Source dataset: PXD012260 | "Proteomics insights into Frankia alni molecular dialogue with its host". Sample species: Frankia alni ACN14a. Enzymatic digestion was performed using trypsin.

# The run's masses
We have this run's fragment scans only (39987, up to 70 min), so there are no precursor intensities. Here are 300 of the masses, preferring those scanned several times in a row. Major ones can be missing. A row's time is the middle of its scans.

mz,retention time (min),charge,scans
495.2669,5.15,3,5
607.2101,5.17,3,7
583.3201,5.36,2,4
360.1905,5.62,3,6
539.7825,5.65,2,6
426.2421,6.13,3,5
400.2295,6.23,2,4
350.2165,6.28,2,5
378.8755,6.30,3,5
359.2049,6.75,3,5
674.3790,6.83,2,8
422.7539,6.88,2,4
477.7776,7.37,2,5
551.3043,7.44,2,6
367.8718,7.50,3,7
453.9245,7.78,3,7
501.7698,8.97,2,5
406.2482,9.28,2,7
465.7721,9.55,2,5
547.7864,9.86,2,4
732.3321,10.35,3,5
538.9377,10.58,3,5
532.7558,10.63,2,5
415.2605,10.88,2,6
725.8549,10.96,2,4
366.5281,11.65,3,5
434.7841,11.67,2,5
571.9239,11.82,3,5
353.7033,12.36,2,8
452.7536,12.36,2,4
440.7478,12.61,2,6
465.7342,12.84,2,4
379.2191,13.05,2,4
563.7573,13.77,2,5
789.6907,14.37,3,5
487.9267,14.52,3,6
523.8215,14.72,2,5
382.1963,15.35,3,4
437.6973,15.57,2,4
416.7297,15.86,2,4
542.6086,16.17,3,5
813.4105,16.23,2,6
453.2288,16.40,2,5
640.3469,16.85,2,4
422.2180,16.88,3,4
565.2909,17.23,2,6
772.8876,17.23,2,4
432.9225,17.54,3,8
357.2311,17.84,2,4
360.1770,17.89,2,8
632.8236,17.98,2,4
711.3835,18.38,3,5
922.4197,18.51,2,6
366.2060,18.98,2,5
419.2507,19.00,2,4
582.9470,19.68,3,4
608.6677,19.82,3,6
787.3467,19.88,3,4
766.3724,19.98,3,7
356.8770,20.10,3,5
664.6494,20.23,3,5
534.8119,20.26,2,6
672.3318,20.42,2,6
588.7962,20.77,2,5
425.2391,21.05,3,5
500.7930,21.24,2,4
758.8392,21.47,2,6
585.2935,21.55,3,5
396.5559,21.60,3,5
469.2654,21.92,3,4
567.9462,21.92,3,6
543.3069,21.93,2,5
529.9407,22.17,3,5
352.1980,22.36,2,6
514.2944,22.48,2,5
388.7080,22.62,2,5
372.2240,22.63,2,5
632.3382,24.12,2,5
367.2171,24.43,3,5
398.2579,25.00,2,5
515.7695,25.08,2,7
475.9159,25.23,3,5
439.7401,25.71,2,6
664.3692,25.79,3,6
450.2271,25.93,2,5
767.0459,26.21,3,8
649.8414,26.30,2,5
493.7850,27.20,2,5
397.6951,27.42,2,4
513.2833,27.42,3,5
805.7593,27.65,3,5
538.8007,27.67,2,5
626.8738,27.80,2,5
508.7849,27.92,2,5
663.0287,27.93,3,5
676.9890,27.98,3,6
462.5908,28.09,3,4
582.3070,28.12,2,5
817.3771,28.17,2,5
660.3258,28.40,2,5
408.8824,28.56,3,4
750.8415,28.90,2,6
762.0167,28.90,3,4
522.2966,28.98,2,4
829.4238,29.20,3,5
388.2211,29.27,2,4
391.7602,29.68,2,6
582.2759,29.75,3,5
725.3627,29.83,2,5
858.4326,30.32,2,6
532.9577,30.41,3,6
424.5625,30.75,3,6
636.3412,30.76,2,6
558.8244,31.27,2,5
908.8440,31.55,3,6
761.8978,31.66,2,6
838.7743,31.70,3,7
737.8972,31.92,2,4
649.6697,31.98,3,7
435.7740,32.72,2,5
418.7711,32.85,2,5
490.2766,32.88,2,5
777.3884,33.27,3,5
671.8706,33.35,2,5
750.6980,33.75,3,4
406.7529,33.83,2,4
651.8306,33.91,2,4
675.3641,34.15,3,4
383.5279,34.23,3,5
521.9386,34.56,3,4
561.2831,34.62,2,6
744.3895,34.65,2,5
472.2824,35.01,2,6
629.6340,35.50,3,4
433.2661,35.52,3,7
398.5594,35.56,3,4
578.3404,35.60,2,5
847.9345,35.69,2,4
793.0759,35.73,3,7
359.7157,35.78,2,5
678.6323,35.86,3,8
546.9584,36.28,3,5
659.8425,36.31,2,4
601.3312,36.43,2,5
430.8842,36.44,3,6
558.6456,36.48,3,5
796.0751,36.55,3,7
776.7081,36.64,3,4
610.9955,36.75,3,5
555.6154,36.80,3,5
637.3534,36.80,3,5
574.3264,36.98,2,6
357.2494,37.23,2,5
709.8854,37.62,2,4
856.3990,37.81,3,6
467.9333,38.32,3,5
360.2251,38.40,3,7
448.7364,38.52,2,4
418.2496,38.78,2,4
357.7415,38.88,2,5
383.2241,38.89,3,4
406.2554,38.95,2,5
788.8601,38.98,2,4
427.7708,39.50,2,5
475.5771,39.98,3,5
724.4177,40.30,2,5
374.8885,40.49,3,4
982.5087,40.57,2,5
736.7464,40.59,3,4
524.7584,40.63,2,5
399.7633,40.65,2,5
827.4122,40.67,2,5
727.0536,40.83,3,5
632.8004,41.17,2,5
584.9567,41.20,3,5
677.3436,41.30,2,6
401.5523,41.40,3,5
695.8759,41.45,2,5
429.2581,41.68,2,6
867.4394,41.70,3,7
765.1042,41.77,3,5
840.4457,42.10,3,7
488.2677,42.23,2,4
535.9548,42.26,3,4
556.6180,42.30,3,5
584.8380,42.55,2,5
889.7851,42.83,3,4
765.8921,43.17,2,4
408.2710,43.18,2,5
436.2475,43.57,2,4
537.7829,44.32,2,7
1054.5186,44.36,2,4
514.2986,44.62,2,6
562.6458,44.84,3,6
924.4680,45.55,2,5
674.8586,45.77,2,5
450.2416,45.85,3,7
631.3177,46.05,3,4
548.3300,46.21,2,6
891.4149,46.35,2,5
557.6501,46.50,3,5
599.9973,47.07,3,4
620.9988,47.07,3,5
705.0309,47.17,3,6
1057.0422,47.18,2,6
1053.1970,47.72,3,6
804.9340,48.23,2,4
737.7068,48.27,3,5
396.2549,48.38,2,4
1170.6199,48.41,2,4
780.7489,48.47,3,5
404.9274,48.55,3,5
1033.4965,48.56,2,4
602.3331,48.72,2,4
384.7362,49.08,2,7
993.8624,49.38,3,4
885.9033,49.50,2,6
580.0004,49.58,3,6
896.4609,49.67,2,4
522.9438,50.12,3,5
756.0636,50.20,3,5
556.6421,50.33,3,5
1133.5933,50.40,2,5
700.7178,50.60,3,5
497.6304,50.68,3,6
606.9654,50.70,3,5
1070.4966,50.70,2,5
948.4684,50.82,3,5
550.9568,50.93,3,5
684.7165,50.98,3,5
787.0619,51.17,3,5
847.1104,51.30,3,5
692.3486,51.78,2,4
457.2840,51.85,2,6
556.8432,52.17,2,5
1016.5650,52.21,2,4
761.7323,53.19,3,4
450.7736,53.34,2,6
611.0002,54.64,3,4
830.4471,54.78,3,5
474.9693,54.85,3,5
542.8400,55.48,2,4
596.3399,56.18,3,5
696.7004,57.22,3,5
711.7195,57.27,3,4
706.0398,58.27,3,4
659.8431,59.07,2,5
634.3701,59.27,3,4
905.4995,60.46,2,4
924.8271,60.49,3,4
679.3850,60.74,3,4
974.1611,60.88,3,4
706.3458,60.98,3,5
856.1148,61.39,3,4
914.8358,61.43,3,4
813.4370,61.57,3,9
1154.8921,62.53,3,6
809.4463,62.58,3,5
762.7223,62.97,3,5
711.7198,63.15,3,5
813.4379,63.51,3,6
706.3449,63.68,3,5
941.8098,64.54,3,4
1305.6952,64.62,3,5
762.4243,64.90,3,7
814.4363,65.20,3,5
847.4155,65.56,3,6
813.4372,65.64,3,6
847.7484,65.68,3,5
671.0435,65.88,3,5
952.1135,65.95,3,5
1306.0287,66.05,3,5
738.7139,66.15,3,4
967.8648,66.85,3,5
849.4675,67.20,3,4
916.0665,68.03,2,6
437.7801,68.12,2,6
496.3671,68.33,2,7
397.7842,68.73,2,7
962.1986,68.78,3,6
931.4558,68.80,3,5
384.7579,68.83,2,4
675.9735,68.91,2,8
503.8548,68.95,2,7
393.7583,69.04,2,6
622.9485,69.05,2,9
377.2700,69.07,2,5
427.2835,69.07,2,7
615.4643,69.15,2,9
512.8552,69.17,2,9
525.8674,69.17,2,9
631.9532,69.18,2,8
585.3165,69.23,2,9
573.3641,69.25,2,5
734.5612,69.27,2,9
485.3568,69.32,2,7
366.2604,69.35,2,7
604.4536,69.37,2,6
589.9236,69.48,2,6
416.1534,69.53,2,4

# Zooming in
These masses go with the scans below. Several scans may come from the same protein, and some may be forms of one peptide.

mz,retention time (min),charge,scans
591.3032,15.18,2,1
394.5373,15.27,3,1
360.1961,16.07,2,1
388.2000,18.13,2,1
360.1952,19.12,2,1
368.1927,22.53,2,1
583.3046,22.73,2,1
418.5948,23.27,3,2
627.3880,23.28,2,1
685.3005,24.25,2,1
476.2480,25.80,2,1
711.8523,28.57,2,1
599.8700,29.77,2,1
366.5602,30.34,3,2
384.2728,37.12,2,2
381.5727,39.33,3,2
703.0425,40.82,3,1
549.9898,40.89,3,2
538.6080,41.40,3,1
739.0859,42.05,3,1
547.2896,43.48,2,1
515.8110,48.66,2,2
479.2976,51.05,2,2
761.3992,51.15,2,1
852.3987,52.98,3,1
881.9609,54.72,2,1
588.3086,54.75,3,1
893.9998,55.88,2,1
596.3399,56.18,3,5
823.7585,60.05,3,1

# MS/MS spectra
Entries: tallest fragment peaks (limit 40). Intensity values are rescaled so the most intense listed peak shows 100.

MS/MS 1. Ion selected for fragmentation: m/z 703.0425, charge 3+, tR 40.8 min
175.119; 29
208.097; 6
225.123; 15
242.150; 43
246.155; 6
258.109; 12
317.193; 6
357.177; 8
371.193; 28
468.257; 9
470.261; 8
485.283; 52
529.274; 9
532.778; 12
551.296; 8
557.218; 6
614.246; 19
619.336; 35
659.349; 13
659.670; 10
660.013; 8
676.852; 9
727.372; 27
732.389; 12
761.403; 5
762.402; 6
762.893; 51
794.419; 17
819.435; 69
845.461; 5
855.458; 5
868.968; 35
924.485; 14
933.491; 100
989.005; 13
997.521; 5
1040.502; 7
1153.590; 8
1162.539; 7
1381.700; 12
Best hit: IQEVLATDSSLRPPDNPVR, probability 99%
Peak assignments: 175.119 -> y1, 225.123 -> b2-17, 242.150 -> b2, 258.109 -> int(QE), 357.177 -> int(QEV), 371.193 -> b3, 468.257 -> y4-17, 470.261 -> b4, 485.283 -> y4, 619.336 -> y11^2, 676.852 -> y12^2, 727.372 -> y13^2, 762.893 -> y14^2, 794.419 -> y7, 819.435 -> y15^2, 868.968 -> y16^2, 924.485 -> y17-18^2, 933.491 -> y17^2, 989.005 -> y18-17^2, 997.521 -> y18^2

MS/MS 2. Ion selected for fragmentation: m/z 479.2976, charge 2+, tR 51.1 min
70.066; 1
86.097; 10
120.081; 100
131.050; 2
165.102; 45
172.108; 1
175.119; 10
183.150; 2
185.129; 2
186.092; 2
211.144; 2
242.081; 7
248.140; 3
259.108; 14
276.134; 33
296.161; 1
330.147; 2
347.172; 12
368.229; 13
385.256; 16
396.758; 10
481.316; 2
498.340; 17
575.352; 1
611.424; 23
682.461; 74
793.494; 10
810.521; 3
Best hit: FQAILPLR, probability 99%
Peak assignments: 70.066 -> immonium P, 86.097 -> immonium L/I, 120.081 -> immonium F, 175.119 -> y1, 183.150 -> int(LP-28), 185.129 -> int(AI), 211.144 -> int(LP), 248.140 -> a2, 259.108 -> b2-17, 276.134 -> b2, 330.147 -> b3-17, 347.172 -> b3, 368.229 -> y3-17, 385.256 -> y3, 481.316 -> y4-17, 498.340 -> y4, 611.424 -> y5, 682.461 -> y6, 793.494 -> y7-17, 810.521 -> y7

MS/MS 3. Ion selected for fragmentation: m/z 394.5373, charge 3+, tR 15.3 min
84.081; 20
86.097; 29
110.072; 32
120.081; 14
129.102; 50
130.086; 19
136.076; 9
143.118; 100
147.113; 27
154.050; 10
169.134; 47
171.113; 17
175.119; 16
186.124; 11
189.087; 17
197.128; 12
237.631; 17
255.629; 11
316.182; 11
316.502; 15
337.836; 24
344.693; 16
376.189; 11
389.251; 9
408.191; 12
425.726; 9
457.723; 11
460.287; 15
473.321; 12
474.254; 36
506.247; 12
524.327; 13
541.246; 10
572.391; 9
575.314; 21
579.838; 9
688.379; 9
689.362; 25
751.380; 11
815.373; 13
Best hit: GIPVGM(+15.99)HPTEK, probability 99%
Peak assignments: 84.081 -> immonium K-17, 86.097 -> immonium L/I, 110.072 -> immonium H, 129.102 -> y1-18, 130.086 -> y1-17, 143.118 -> a2, 147.113 -> y1, 169.134 -> int(PV-28), 171.113 -> b2, 197.128 -> int(PV), 237.631 -> y4^2, 337.836 -> y9^3, 376.189 -> y7-64^2, 408.191 -> y7^2, 425.726 -> y8-64^2, 457.723 -> y8^2, 474.254 -> y4, 506.247 -> y9^2, 815.373 -> y7

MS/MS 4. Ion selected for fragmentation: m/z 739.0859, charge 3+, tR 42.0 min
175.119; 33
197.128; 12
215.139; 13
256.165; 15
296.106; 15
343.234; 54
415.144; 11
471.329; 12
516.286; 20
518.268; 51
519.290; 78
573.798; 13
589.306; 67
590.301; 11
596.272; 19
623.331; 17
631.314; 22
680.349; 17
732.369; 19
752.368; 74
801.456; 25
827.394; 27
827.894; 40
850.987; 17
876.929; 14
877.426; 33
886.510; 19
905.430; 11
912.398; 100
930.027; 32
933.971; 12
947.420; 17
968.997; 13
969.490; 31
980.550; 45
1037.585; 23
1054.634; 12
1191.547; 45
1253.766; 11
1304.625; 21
Best hit: AALTSAVNAYAKDQNLLKPVK, probability 90%
Peak assignments: 256.165 -> b3, 343.234 -> y3, 471.329 -> y4, 801.456 -> y14^2, 850.987 -> y15^2, 886.510 -> y16^2, 930.027 -> y17^2, 980.550 -> y18^2, 1037.585 -> y9-17, 1054.634 -> y9, 1253.766 -> y11
Apparently also in the isolation window: FPHLQGPPSDDIC(+57.02)YATQNR, charge 3, m/z 739.34; its peaks: 175.119 -> y1, 518.268 -> y4, 589.306 -> y5, 623.331 -> b5, 680.349 -> b6, 752.368 -> y6, 912.398 -> y7, 1191.547 -> b11, 1304.625 -> b12

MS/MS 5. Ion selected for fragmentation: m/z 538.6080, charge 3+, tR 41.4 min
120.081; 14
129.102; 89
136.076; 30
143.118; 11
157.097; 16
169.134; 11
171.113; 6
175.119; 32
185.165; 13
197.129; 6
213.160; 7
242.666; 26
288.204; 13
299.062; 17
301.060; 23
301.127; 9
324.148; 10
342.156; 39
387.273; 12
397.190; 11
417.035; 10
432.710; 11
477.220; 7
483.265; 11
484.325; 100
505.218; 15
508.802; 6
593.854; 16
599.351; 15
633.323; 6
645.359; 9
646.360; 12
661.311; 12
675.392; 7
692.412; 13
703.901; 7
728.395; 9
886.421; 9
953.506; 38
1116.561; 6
Best hit: GVGFHYPGAEDPVLR, probability 99%
Peak assignments: 120.081 -> immonium F, 129.102 -> a2, 136.076 -> immonium Y, 157.097 -> b2, 169.134 -> int(PV-28), 175.119 -> y1, 185.165 -> int(VL-28), 197.129 -> int(PV), 213.160 -> int(VL), 242.666 -> y4^2, 288.204 -> y2, 301.127 -> int(HY), 342.156 -> int(GFH), 387.273 -> y3, 484.325 -> y4, 505.218 -> int(GFHY), 599.351 -> y5, 661.311 -> b6, 728.395 -> y6, 886.421 -> b9, 953.506 -> y9, 1116.561 -> y10

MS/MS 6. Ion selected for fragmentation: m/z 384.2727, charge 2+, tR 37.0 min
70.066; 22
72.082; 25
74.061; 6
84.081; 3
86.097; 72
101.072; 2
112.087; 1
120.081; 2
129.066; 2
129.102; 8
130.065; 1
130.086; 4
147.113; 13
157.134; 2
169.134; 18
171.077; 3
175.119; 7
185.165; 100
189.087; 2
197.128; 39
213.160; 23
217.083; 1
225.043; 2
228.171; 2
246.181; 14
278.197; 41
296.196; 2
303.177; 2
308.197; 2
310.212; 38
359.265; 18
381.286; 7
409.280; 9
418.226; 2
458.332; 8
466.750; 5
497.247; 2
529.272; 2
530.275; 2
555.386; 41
Best hit: LVPVIVK, probability 99%
Peak assignments: 70.066 -> immonium P, 72.082 -> immonium V, 84.081 -> immonium K-17, 86.097 -> immonium L/I, 129.102 -> y1-18, 130.086 -> y1-17, 147.113 -> y1, 169.134 -> int(VP-28), 185.165 -> a2, 197.128 -> int(VP), 213.160 -> b2, 228.171 -> y2-18, 246.181 -> y2, 278.197 -> y5^2, 296.196 -> int(VPV), 310.212 -> b3, 359.265 -> y3, 381.286 -> a4, 409.280 -> b4, 458.332 -> y4, 555.386 -> y5

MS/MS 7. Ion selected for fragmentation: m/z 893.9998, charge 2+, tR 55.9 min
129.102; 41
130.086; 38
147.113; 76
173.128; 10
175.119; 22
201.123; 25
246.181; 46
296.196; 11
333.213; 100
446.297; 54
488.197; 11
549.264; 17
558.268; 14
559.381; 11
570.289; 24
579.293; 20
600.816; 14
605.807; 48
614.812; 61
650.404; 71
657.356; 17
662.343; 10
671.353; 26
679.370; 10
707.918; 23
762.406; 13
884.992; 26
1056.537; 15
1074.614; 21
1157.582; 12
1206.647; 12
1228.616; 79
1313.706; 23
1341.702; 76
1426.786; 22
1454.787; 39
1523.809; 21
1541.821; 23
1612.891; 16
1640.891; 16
Best hit: LSGDDIREGLTAIISVK, probability 99%
Peak assignments: 129.102 -> y1-18, 130.086 -> y1-17, 147.113 -> y1, 173.128 -> a2, 201.123 -> b2, 246.181 -> y2, 333.213 -> y3, 446.297 -> y4, 488.197 -> b5, 559.381 -> y5, 570.289 -> b11-18^2, 579.293 -> b11^2, 605.807 -> b12-18^2, 614.812 -> b12^2, 650.404 -> y12^2, 662.343 -> b13-18^2, 671.353 -> b13^2, 707.918 -> y13^2, 762.406 -> b15-18^2, 884.992 -> p-18^2, 1056.537 -> b10, 1157.582 -> b11, 1228.616 -> b12, 1313.706 -> a13, 1341.702 -> b13, 1426.786 -> a14, 1454.787 -> b14, 1523.809 -> b15-18, 1541.821 -> b15, 1612.891 -> a16, 1640.891 -> b16

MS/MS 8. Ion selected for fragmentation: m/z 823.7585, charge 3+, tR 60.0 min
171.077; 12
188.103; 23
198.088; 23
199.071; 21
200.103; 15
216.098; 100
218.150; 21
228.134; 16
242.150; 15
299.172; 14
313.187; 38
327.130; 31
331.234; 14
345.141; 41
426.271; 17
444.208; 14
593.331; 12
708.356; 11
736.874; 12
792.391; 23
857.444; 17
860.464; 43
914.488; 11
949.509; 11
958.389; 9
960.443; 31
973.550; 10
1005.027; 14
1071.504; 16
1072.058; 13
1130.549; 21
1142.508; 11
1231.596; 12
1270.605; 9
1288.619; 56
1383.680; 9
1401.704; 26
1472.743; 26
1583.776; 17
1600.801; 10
Best hit: NTEVQALIQALGTGIHDDFDIAK, probability 99%
Peak assignments: 188.103 -> a2, 198.088 -> b2-18, 199.071 -> b2-17, 200.103 -> int(QA), 216.098 -> b2, 218.150 -> y2, 228.134 -> int(VQ), 242.150 -> int(IQ), 299.172 -> int(VQA), 313.187 -> int(QAL), 327.130 -> b3-18, 331.234 -> y3, 345.141 -> b3, 426.271 -> int(QALI), 444.208 -> b4, 593.331 -> y5, 708.356 -> y6, 736.874 -> y14^2, 792.391 -> y15-17^2, 857.444 -> y16^2, 949.509 -> y18^2, 960.443 -> y8, 1005.027 -> y19-17^2, 1130.549 -> y10, 1231.596 -> y11, 1270.605 -> y12-18, 1288.619 -> y12, 1383.680 -> y13-18, 1401.704 -> y13, 1472.743 -> y14, 1583.776 -> y15-17, 1600.801 -> y15

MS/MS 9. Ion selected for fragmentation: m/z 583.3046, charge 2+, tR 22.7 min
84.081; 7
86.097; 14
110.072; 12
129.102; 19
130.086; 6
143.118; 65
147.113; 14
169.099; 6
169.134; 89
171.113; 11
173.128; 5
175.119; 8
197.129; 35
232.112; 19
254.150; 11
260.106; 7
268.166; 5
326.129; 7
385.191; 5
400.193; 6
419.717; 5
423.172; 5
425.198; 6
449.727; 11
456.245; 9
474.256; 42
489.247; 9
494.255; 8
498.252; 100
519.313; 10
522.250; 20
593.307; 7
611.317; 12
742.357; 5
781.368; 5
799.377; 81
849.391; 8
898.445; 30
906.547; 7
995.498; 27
Compared with scan 3, the neutral mass is about 16.00 Da lighter. Recurring here: scan 3's b2, y1 and y4. Moved by the same mass, divided by the ion's charge: scan 3's y7 to 799.377, y7^2 to 400.193, y8^2 to 449.727, y9^2 to 498.252.
Best hit: GIPVGMHPTEK, probability 99%
Peak assignments: 84.081 -> immonium K-17, 86.097 -> immonium L/I, 110.072 -> immonium H, 129.102 -> y1-18, 130.086 -> y1-17, 143.118 -> a2, 147.113 -> y1, 169.134 -> int(PV-28), 171.113 -> b2, 197.129 -> int(PV), 254.150 -> int(PVG), 268.166 -> b3, 326.129 -> int(GMH), 385.191 -> int(PVGM), 400.193 -> y7^2, 425.198 -> int(VGMH), 449.727 -> y8^2, 456.245 -> y4-18, 474.256 -> y4, 489.247 -> y9-18^2, 498.252 -> y9^2, 522.250 -> int(PVGMH), 593.307 -> y5-18, 611.317 -> y5, 742.357 -> y6, 781.368 -> y7-18, 799.377 -> y7, 898.445 -> y8, 995.498 -> y9

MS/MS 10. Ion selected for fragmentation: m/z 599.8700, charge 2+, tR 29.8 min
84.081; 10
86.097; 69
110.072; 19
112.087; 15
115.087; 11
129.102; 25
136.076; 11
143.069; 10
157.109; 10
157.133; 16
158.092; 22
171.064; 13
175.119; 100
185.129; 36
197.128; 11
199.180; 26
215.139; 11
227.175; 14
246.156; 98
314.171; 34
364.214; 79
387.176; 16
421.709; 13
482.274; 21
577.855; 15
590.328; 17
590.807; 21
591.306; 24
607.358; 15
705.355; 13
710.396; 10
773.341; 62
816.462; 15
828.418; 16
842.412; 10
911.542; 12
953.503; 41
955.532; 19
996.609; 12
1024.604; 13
Best hit: ILREQITGLR, probability 90%
Peak assignments: 86.097 -> immonium L/I, 112.087 -> immonium R-17, 157.109 -> y1-18, 158.092 -> y1-17, 175.119 -> y1, 199.180 -> a2, 227.175 -> b2, 816.462 -> y7, 911.542 -> b8, 955.532 -> y8-17, 1024.604 -> b9

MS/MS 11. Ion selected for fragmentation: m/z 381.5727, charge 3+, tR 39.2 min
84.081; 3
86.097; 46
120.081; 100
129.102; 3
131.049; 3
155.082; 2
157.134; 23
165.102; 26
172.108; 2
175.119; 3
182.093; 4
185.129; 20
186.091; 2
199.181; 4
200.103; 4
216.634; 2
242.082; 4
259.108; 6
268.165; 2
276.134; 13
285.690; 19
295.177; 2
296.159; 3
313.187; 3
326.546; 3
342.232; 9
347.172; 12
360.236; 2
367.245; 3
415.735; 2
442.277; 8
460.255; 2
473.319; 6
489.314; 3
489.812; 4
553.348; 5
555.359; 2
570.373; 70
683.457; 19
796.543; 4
Against scan 2, the neutral mass is about 185.12 Da heavier. The peaks in common include scan 2's b2 and b3. Moved by the same mass: scan 2's y1 to 360.236 (y3 here), y3 to 570.373 (y5 here), y4 to 683.457 (y6 here), y5 to 796.543 (y7 here).
Best hit: FQAILPLRGK, probability 99%
Peak assignments: 84.081 -> immonium K-17, 86.097 -> immonium L/I, 120.081 -> immonium F, 129.102 -> y1-18, 157.134 -> int(AI-28), 172.108 -> y3-17^2, 185.129 -> int(AI), 200.103 -> int(QA), 259.108 -> b2-17, 276.134 -> b2, 285.690 -> y5^2, 313.187 -> int(QAI), 342.232 -> y6^2, 347.172 -> b3, 360.236 -> y3, 367.245 -> int(PLR), 460.255 -> b4, 473.319 -> y4, 489.812 -> y9-17^2, 553.348 -> y5-17, 570.373 -> y5, 683.457 -> y6, 796.543 -> y7

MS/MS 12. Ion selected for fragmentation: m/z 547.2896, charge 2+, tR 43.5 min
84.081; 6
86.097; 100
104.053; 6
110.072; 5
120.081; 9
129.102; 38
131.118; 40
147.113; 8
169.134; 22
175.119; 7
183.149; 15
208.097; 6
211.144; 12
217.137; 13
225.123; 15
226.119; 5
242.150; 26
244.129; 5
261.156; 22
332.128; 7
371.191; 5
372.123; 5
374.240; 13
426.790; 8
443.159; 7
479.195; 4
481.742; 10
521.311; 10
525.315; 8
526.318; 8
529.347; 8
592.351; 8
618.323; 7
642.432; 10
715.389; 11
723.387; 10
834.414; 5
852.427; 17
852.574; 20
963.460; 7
Best hit: LQEMAFLNK, probability 99%
Peak assignments: 84.081 -> immonium K-17, 86.097 -> immonium L/I, 104.053 -> immonium M, 120.081 -> immonium F, 129.102 -> y1-18, 147.113 -> y1, 225.123 -> b2-17, 242.150 -> b2, 244.129 -> y2-17, 261.156 -> y2, 332.128 -> int(EMA), 371.191 -> b3, 374.240 -> y3, 479.195 -> int(EMAF), 481.742 -> y8-18^2, 521.311 -> y4, 592.351 -> y5, 723.387 -> y6, 834.414 -> y7-18, 852.427 -> y7, 963.460 -> y8-17

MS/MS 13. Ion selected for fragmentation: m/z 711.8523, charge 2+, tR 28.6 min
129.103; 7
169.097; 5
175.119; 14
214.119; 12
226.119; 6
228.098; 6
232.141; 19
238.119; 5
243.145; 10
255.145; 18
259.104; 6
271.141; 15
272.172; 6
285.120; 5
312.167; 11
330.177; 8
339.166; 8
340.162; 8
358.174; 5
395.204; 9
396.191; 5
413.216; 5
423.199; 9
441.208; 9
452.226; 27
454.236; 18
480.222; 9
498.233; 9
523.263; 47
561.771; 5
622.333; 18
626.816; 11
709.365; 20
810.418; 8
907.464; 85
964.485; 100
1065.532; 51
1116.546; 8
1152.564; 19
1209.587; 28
Best hit: GGVGSTGPTSVAGYGR, probability 99%
Peak assignments: 175.119 -> y1, 214.119 -> b3, 232.141 -> y2, 243.145 -> a4, 271.141 -> b4, 330.177 -> a5, 340.162 -> b5-18, 358.174 -> b5, 395.204 -> y3, 441.208 -> b6-18, 452.226 -> y4, 454.236 -> y9^2, 498.233 -> b7-18, 523.263 -> y5, 622.333 -> y6, 709.365 -> y7, 810.418 -> y8, 907.464 -> y9, 964.485 -> y10, 1065.532 -> y11, 1152.564 -> y12, 1209.587 -> y13

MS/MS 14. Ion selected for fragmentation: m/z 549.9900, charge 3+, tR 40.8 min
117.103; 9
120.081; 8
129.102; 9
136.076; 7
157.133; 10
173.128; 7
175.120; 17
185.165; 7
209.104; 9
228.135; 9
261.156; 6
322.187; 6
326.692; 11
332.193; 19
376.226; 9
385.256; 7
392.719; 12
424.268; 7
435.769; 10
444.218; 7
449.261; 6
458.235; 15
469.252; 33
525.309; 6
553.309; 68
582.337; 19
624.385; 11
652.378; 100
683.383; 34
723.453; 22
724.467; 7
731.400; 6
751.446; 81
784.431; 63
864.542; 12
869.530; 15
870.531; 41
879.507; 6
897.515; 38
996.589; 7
Best hit: RPAVEVVLTTLHAGGK, probability 99%
Peak assignments: 129.102 -> y1-18, 209.104 -> int(HA), 261.156 -> y3, 322.187 -> int(LHA), 326.692 -> b6^2, 332.193 -> y4, 376.226 -> b7^2, 392.719 -> y8^2, 424.268 -> b4, 449.261 -> y9^2, 469.252 -> y5, 553.309 -> b5, 582.337 -> y6, 624.385 -> a6, 652.378 -> b6, 683.383 -> y7, 723.453 -> a7, 751.446 -> b7, 784.431 -> y8, 879.507 -> y9-18, 897.515 -> y9, 996.589 -> y10

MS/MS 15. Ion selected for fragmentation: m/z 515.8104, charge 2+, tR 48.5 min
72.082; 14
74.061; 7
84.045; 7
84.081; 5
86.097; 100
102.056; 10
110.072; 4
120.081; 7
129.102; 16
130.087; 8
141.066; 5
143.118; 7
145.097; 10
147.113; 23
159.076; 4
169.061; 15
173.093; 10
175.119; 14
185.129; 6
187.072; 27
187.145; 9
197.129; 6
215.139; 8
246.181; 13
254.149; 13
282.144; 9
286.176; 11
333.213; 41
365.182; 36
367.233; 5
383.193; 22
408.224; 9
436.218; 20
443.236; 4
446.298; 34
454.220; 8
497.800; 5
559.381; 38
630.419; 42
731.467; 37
Compared with scan 7, this peptide measures about 756.38 Da lighter. Shared peaks include that scan's y1, y2, y3, y4 and y5.
Best hit: EGLTAIISVK, probability 99%
Peak assignments: 72.082 -> immonium V, 74.061 -> immonium T, 84.045 -> immonium E-18, 84.081 -> immonium K-17, 86.097 -> immonium L/I, 102.056 -> a1, 129.102 -> y1-18, 130.087 -> y1-17, 145.097 -> int(TA-28), 147.113 -> y1, 159.076 -> a2, 169.061 -> b2-18, 173.093 -> int(TA), 185.129 -> int(AI), 187.072 -> b2, 187.145 -> int(LT-28), 197.129 -> int(LT-18), 215.139 -> int(LT), 246.181 -> y2, 282.144 -> b3-18, 286.176 -> int(LTA), 333.213 -> y3, 383.193 -> b4-18, 446.298 -> y4, 559.381 -> y5, 630.419 -> y6, 731.467 -> y7

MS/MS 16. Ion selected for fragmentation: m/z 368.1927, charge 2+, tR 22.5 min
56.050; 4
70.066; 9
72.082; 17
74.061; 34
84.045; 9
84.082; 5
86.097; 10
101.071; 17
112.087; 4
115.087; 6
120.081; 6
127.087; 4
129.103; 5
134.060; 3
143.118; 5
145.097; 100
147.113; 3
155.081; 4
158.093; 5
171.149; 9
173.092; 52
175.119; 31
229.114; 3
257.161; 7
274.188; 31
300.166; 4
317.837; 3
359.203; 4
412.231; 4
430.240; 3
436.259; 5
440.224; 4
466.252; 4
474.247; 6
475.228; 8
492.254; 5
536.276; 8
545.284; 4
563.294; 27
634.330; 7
Best hit: TAM(+15.99)AIGR, probability 75%
Peak assignments: 74.061 -> a1, 86.097 -> immonium L/I, 112.087 -> immonium R-17, 145.097 -> a2, 155.081 -> b2-18, 158.093 -> y1-17, 173.092 -> b2, 175.119 -> y1, 563.294 -> y5, 634.330 -> y6

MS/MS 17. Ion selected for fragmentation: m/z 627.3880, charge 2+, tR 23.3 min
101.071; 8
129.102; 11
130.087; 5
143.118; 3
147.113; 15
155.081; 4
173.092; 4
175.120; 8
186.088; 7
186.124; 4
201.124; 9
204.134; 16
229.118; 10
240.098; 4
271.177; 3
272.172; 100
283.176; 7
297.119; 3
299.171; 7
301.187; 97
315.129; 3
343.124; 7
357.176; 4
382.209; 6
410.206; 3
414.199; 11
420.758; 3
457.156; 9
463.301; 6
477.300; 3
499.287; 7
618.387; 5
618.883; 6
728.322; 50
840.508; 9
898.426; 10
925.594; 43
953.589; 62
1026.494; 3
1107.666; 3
Best hit: RKGLLGGTGLPGK, probability 90%
Peak assignments: 129.102 -> y1-18, 130.087 -> y1-17, 147.113 -> y1, 186.124 -> y2-18, 204.134 -> y2, 283.176 -> y3-18, 301.187 -> y3, 420.758 -> b9^2, 477.300 -> b10^2, 618.387 -> p-18^2, 618.883 -> p-18^2 iso1, 840.508 -> b9, 925.594 -> a10, 953.589 -> b10, 1107.666 -> b12
Apparently also in the isolation window: VEQGIPEDDPR, charge 2, m/z 627.80; its peaks: 175.120 -> y1, 229.118 -> b2, 272.172 -> y2, 357.176 -> b3, 414.199 -> b4, 728.322 -> y6, 898.426 -> y8, 1026.494 -> y9

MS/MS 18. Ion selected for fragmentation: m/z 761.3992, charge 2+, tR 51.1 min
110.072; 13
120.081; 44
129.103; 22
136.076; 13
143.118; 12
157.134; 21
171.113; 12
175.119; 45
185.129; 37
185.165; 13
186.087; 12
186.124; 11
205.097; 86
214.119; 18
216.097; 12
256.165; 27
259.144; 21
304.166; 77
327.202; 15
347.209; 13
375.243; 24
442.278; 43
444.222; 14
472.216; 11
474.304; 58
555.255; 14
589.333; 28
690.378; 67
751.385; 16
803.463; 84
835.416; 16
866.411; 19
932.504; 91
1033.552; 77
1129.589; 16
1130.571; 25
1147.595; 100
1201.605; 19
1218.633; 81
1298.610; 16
Best hit: FGVANTELTDVSLR, probability 99%
Peak assignments: 120.081 -> immonium F, 143.118 -> int(VA-28), 171.113 -> int(VA), 175.119 -> y1, 186.087 -> int(AN), 205.097 -> b2, 216.097 -> int(NT), 304.166 -> b3, 472.216 -> b5-17, 474.304 -> y4, 589.333 -> y5, 690.378 -> y6, 803.463 -> y7, 932.504 -> y8, 1033.552 -> y9, 1129.589 -> y10-18, 1130.571 -> y10-17, 1147.595 -> y10, 1201.605 -> y11-17, 1218.633 -> y11
Apparently also in the isolation window: LAAALEEDAVGFEVDGHDPVAR, charge 3, m/z 761.04; its peaks: 185.129 -> b2, 256.165 -> b3, 327.202 -> b4, 442.278 -> y4, 751.385 -> y7, 866.411 -> y8, 1298.610 -> y12

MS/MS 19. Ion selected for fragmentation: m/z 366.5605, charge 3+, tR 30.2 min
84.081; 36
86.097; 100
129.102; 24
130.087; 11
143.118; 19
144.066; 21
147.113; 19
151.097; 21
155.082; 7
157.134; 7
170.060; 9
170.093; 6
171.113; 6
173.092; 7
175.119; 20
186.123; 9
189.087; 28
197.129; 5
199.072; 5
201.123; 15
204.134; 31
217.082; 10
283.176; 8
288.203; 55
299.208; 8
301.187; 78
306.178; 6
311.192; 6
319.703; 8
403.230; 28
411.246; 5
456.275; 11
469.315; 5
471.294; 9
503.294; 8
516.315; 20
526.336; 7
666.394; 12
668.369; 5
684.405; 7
Relative to scan 17, the neutral mass is about 156.10 Da lighter. Recurring here: scan 17's y1, y2 and y3. Shifted by that mass: that scan's b9 to 684.405 (b8 here).
Best hit: KGLLGGTGLPGK, probability 99%
Peak assignments: 84.081 -> immonium K-17, 86.097 -> immonium L/I, 129.102 -> y1-18, 130.087 -> y1-17, 143.118 -> int(GL-28), 147.113 -> y1, 151.097 -> y3^2, 155.082 -> int(PG), 171.113 -> int(GL), 186.123 -> b2, 204.134 -> y2, 283.176 -> y3-18, 299.208 -> b3, 301.187 -> y3, 306.178 -> y7-18^2, 469.315 -> b5, 471.294 -> y5, 526.336 -> b6, 666.394 -> b8-18, 668.369 -> y8-18, 684.405 -> b8

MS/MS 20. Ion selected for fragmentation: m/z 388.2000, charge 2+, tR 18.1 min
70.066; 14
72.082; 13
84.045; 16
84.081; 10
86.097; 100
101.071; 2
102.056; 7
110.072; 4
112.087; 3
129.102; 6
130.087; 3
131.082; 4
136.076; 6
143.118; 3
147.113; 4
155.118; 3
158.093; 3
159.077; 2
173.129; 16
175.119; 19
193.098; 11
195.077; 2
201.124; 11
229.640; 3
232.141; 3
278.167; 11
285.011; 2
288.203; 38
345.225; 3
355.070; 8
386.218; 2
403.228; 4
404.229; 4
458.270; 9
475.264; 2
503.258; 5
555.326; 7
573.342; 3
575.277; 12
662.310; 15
Best hit: LSGDDIR, probability 99%
Peak assignments: 86.097 -> immonium L/I, 112.087 -> immonium R-17, 158.093 -> y1-17, 173.129 -> a2, 175.119 -> y1, 201.124 -> b2, 288.203 -> y2, 403.228 -> y3, 575.277 -> y5, 662.310 -> y6

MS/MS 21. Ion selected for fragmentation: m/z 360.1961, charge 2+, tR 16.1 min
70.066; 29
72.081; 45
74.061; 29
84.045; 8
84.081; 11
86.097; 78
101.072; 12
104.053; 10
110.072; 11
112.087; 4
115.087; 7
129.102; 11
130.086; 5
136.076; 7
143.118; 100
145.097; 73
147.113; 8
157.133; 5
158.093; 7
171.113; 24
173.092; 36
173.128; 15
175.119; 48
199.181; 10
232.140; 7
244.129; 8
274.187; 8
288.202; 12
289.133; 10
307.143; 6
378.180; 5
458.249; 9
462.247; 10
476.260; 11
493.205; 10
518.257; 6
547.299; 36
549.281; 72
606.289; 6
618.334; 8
Best hit: TAMAIGR, probability 70%; else AVSGVMR, probability 5%
The evidence is split between these peptides.
Peak assignments (top candidate): 74.061 -> a1, 86.097 -> immonium L/I, 104.053 -> immonium M, 112.087 -> immonium R-17, 143.118 -> int(IG-28), 145.097 -> a2, 158.093 -> y1-17, 171.113 -> int(IG), 173.092 -> b2, 175.119 -> y1, 232.140 -> y2, 547.299 -> y5, 618.334 -> y6

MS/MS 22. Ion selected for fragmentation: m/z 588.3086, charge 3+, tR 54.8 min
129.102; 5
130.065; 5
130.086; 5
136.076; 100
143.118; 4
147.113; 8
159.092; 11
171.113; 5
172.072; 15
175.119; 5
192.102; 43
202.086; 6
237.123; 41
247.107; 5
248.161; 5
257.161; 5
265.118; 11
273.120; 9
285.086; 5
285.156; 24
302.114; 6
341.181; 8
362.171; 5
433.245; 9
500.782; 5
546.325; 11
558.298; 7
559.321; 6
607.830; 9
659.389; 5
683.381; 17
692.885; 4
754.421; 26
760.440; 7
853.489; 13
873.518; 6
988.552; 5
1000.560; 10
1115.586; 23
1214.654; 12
Best hit: YTNGLVDFVAHLNATK, probability 99%
Peak assignments: 129.102 -> y1-18, 130.086 -> y1-17, 136.076 -> immonium Y, 143.118 -> int(GL-28), 147.113 -> y1, 171.113 -> int(GL), 172.072 -> int(NG), 237.123 -> a2, 247.107 -> b2-18, 248.161 -> y2, 265.118 -> b2, 273.120 -> int(TNG), 285.156 -> int(NGL), 362.171 -> int(VDF), 433.245 -> y4, 500.782 -> y9^2, 546.325 -> y5, 558.298 -> y10^2, 607.830 -> y11^2, 683.381 -> y6, 692.885 -> y13^2, 754.421 -> y7, 853.489 -> y8, 1000.560 -> y9, 1115.586 -> y10, 1214.654 -> y11

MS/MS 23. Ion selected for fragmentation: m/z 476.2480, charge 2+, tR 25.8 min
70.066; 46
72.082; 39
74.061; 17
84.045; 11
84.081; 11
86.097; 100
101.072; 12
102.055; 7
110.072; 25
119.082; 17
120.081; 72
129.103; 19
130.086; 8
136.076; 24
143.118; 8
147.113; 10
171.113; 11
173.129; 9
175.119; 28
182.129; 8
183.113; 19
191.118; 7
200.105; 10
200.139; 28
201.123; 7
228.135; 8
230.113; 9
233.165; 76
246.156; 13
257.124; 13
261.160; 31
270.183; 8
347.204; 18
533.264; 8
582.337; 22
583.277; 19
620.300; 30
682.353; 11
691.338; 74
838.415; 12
Best hit: LFASADATR, probability 99%
Peak assignments: 74.061 -> immonium T, 86.097 -> immonium L/I, 120.081 -> immonium F, 175.119 -> y1, 230.113 -> int(ASA), 233.165 -> a2, 261.160 -> b2, 347.204 -> y3, 533.264 -> y5, 620.300 -> y6, 691.338 -> y7

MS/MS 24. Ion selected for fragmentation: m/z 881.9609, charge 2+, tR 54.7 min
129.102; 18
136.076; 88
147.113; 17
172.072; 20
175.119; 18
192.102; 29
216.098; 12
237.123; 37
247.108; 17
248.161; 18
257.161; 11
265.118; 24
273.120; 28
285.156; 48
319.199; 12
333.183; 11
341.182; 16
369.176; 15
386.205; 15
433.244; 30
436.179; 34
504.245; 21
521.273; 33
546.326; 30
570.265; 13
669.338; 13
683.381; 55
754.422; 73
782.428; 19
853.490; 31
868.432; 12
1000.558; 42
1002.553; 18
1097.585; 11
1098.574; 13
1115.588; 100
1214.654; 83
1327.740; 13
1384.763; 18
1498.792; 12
The same neutral mass as scan 22, in a different charge state and at about the same time. Shared peaks include that scan's y4, y5, y6, y7, y8, y9, y10 and y11.
Best hit: YTNGLVDFVAHLNATK, probability 99%
Peak assignments: 129.102 -> y1-18, 136.076 -> immonium Y, 147.113 -> y1, 172.072 -> int(NG), 216.098 -> int(TN), 237.123 -> a2, 247.108 -> b2-18, 248.161 -> y2, 265.118 -> b2, 273.120 -> int(TNG), 285.156 -> int(NGL), 319.199 -> y3, 386.205 -> int(TNGL), 433.244 -> y4, 436.179 -> b4, 546.326 -> y5, 683.381 -> y6, 754.422 -> y7, 853.490 -> y8, 1000.558 -> y9, 1097.585 -> y10-18, 1115.588 -> y10, 1214.654 -> y11, 1327.740 -> y12, 1384.763 -> y13, 1498.792 -> y14

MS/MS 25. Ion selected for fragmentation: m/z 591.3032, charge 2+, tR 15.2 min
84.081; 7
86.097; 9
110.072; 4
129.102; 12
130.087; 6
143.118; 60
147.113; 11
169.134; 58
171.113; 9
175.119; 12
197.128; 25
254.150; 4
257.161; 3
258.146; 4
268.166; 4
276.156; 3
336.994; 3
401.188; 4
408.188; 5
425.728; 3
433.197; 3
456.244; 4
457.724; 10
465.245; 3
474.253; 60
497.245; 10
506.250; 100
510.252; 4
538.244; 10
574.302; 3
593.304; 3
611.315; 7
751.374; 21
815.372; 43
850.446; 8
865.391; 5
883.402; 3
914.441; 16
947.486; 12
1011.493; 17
The same neutral mass as scan 3, in a different charge state and at about the same time. The peaks in common include that scan's b2, y1, y4, y7, y7^2, y8^2 and y9^2.
Best hit: GIPVGM(+15.99)HPTEK, probability 99%
Peak assignments: 84.081 -> immonium K-17, 86.097 -> immonium L/I, 110.072 -> immonium H, 129.102 -> y1-18, 130.087 -> y1-17, 143.118 -> a2, 147.113 -> y1, 169.134 -> int(PV-28), 171.113 -> b2, 197.128 -> int(PV), 254.150 -> int(PVG), 258.146 -> y2-18, 268.166 -> b3, 276.156 -> y2, 401.188 -> int(PVGM(+15.99)), 408.188 -> y7^2, 425.728 -> y8-64^2, 456.244 -> y4-18, 457.724 -> y8^2, 474.253 -> y4, 497.245 -> y9-18^2, 506.250 -> y9^2, 538.244 -> int(PVGM(+15.99)H), 593.304 -> y5-18, 611.315 -> y5, 751.374 -> y7-64, 815.372 -> y7, 850.446 -> y8-64, 914.441 -> y8, 1011.493 -> y9

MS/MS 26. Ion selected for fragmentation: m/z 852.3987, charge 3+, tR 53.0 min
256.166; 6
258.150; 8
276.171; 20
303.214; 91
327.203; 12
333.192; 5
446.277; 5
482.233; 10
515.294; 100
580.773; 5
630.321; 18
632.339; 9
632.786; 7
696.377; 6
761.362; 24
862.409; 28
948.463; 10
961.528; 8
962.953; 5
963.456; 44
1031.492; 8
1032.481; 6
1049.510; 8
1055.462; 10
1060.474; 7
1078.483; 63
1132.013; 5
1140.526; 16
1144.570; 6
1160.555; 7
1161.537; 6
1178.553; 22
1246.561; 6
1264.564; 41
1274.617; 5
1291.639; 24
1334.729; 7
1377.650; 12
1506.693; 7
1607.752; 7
Best hit: FKGLGEMNATELWDTTMDPDKR, probability 99%
Peak assignments: 258.150 -> y4^2, 276.171 -> b2, 303.214 -> y2, 333.192 -> b3, 446.277 -> b4, 482.233 -> y8^2, 515.294 -> y4, 580.773 -> b11-18^2, 630.321 -> y5, 632.339 -> b6, 632.786 -> y10^2, 761.362 -> y6, 862.409 -> y7, 948.463 -> b9, 963.456 -> y8, 1031.492 -> b10-18, 1032.481 -> b10-17, 1049.510 -> b10, 1055.462 -> y18^2, 1060.474 -> y9-18, 1078.483 -> y9, 1132.013 -> y20-17^2, 1140.526 -> y20^2, 1178.553 -> b11, 1246.561 -> y10-18, 1264.564 -> y10, 1274.617 -> b12-17, 1291.639 -> b12, 1377.650 -> y11, 1506.693 -> y12, 1607.752 -> y13

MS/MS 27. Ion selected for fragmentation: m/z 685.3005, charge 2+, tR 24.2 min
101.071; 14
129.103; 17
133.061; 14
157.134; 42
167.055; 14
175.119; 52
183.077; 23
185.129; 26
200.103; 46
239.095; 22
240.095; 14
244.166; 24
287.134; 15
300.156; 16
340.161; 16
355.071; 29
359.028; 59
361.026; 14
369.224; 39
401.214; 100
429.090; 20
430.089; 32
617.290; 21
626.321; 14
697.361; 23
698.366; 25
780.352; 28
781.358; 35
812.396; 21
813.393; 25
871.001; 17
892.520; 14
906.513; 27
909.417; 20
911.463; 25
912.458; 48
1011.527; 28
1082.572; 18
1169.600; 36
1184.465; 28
Best hit: LADC(+57.02)QYTDPER via the M+2 peak, probability 95%
Peak assignments: 101.071 -> immonium Q, 157.134 -> a2, 175.119 -> y1, 185.129 -> b2, 287.134 -> y2-17, 300.156 -> b3, 401.214 -> y3, 617.290 -> y5, 780.352 -> y6, 781.358 -> y6 iso1

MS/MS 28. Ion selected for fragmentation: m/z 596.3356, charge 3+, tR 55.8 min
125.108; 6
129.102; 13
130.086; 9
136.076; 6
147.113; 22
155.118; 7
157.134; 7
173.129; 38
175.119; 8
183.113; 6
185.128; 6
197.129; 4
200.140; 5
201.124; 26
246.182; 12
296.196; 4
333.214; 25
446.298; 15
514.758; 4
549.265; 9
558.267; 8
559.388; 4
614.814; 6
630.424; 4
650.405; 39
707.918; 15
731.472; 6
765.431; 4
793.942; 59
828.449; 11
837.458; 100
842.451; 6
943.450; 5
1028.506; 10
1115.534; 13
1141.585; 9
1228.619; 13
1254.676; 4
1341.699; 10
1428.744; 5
Same neutral mass as scan 7, at another charge and at about the same time. Recurring here: that scan's b13, y1, y2, y3, y4, y5, y12^2 and y13^2.
Best hit: LSGDDIREGLTAIISVK, probability 99%
Peak assignments: 129.102 -> y1-18, 130.086 -> y1-17, 147.113 -> y1, 157.134 -> int(AI-28), 173.129 -> a2, 183.113 -> b2-18, 185.128 -> int(AI), 201.124 -> b2, 246.182 -> y2, 333.214 -> y3, 446.298 -> y4, 559.388 -> y5, 614.814 -> b12^2, 630.424 -> y6, 650.405 -> y12^2, 707.918 -> y13^2, 731.472 -> y7, 765.431 -> y14^2, 793.942 -> y15^2, 828.449 -> y16-18^2, 837.458 -> y16^2, 943.450 -> b9, 1228.619 -> b12, 1341.699 -> b13

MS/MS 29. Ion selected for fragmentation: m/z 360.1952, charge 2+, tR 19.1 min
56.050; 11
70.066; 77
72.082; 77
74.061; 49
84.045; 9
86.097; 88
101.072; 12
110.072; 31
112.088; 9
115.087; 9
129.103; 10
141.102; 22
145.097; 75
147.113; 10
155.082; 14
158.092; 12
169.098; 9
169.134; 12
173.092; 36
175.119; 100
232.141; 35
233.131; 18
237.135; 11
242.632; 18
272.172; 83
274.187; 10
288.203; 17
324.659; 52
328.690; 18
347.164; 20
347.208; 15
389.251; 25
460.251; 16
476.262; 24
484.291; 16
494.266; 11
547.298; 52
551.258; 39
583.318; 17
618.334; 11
Best hit: TAMAIGR, probability 90%
Peak assignments: 74.061 -> a1, 86.097 -> immonium L/I, 112.088 -> immonium R-17, 145.097 -> a2, 155.082 -> b2-18, 158.092 -> y1-17, 173.092 -> b2, 175.119 -> y1, 232.141 -> y2, 547.298 -> y5, 618.334 -> y6

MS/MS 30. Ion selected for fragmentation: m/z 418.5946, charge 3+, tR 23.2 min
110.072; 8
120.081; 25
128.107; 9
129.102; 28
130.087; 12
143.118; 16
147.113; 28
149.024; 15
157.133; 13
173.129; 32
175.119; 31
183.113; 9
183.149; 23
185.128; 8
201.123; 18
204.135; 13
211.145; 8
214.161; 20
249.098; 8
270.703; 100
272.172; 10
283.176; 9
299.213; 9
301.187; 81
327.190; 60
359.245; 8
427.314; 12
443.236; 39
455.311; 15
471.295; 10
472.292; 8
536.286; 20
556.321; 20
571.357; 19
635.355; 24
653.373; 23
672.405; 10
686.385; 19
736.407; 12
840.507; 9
Same neutral mass as scan 17, in a different charge state and at about the same time. Shared peaks include scan 17's b9, y1, y2 and y3.
Best hit: RKGLLGGTGLPGK, probability 99%
Peak assignments: 129.102 -> y1-18, 130.087 -> y1-17, 147.113 -> y1, 204.135 -> y2, 283.176 -> y3-18, 301.187 -> y3, 427.314 -> a4, 455.311 -> b4, 471.295 -> y5, 686.385 -> y8, 840.507 -> b9

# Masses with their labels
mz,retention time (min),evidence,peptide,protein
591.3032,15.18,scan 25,GIPVGM(+15.99)HPTEK,gyrB
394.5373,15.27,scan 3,GIPVGM(+15.99)HPTEK,gyrB
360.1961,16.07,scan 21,TAMAIGR (uncertain),"ABC Phosphate-transporting ATPase (Q0RSK5), if the peptide is right"
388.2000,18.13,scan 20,LSGDDIR,gyrB
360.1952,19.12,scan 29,TAMAIGR,ABC Phosphate-transporting ATPase (Q0RSK5)
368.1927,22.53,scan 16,TAM(+15.99)AIGR (uncertain),"ABC Phosphate-transporting ATPase (Q0RSK5), if the peptide is right"
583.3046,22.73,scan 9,GIPVGMHPTEK,gyrB
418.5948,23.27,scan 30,RKGLLGGTGLPGK,gyrB
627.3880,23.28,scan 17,RKGLLGGTGLPGK,gyrB
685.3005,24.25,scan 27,LADC(+57.02)QYTDPER via the M+2 peak,gyrB
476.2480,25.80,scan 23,LFASADATR,SAF domain-containing protein (Q0RR50)
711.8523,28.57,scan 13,GGVGSTGPTSVAGYGR,SAF domain-containing protein (Q0RR50)
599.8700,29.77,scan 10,ILREQITGLR,ABC Phosphate-transporting ATPase (Q0RSK5)
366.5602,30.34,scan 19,KGLLGGTGLPGK,gyrB
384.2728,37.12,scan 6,LVPVIVK,SAF domain-containing protein (Q0RR50)
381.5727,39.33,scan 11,FQAILPLRGK,gyrB
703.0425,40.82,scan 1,IQEVLATDSSLRPPDNPVR,ABC Phosphate-transporting ATPase (Q0RSK5)
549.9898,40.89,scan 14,RPAVEVVLTTLHAGGK,gyrB
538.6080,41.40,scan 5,GVGFHYPGAEDPVLR,ABC Phosphate-transporting ATPase (Q0RSK5)
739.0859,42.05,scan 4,AALTSAVNAYAKDQNLLKPVK,gyrB
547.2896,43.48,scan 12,LQEMAFLNK,gyrB
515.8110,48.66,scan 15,EGLTAIISVK,gyrB
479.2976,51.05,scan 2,FQAILPLR,gyrB
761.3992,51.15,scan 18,FGVANTELTDVSLR,ABC Phosphate-transporting ATPase (Q0RSK5)
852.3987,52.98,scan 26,FKGLGEMNATELWDTTMDPDKR,gyrB
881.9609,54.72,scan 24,YTNGLVDFVAHLNATK,gyrB
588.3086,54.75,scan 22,YTNGLVDFVAHLNATK,gyrB
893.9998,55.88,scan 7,LSGDDIREGLTAIISVK,gyrB
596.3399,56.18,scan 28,LSGDDIREGLTAIISVK,gyrB
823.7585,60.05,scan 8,NTEVQALIQALGTGIHDDFDIAK,gyrB

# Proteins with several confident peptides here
- Scans 1, 5, 10, 18 and 29: 5 peptides of ABC Phosphate-transporting ATPase (FRAAL0788, Q0RSK5). These scans cover residues 82-88, 196-205, 220-233, 308-326 and 338-352 of its 577 residues. Scans 16 and 21 may belong here too.
- Scans 2, 3, 4, 7, 8, 9, 11, 12, 14, 15, 17, 19, 20, 22, 24, 25, 26, 27, 28 and 30: 15 peptides of DNA gyrase subunit B (gyrB, Q0RUP2). These scans cover residues 86-112, 199-207, 228-243, 297-317, 327-343, 411-434, 457-466, 481-503 and 591-612 of its 656 residues.
- Scans 6, 13 and 23: 3 peptides of SAF domain-containing protein (FRAAL1311, Q0RR50). These scans cover residues 51-59, 133-139 and 245-260 of its 260 residues.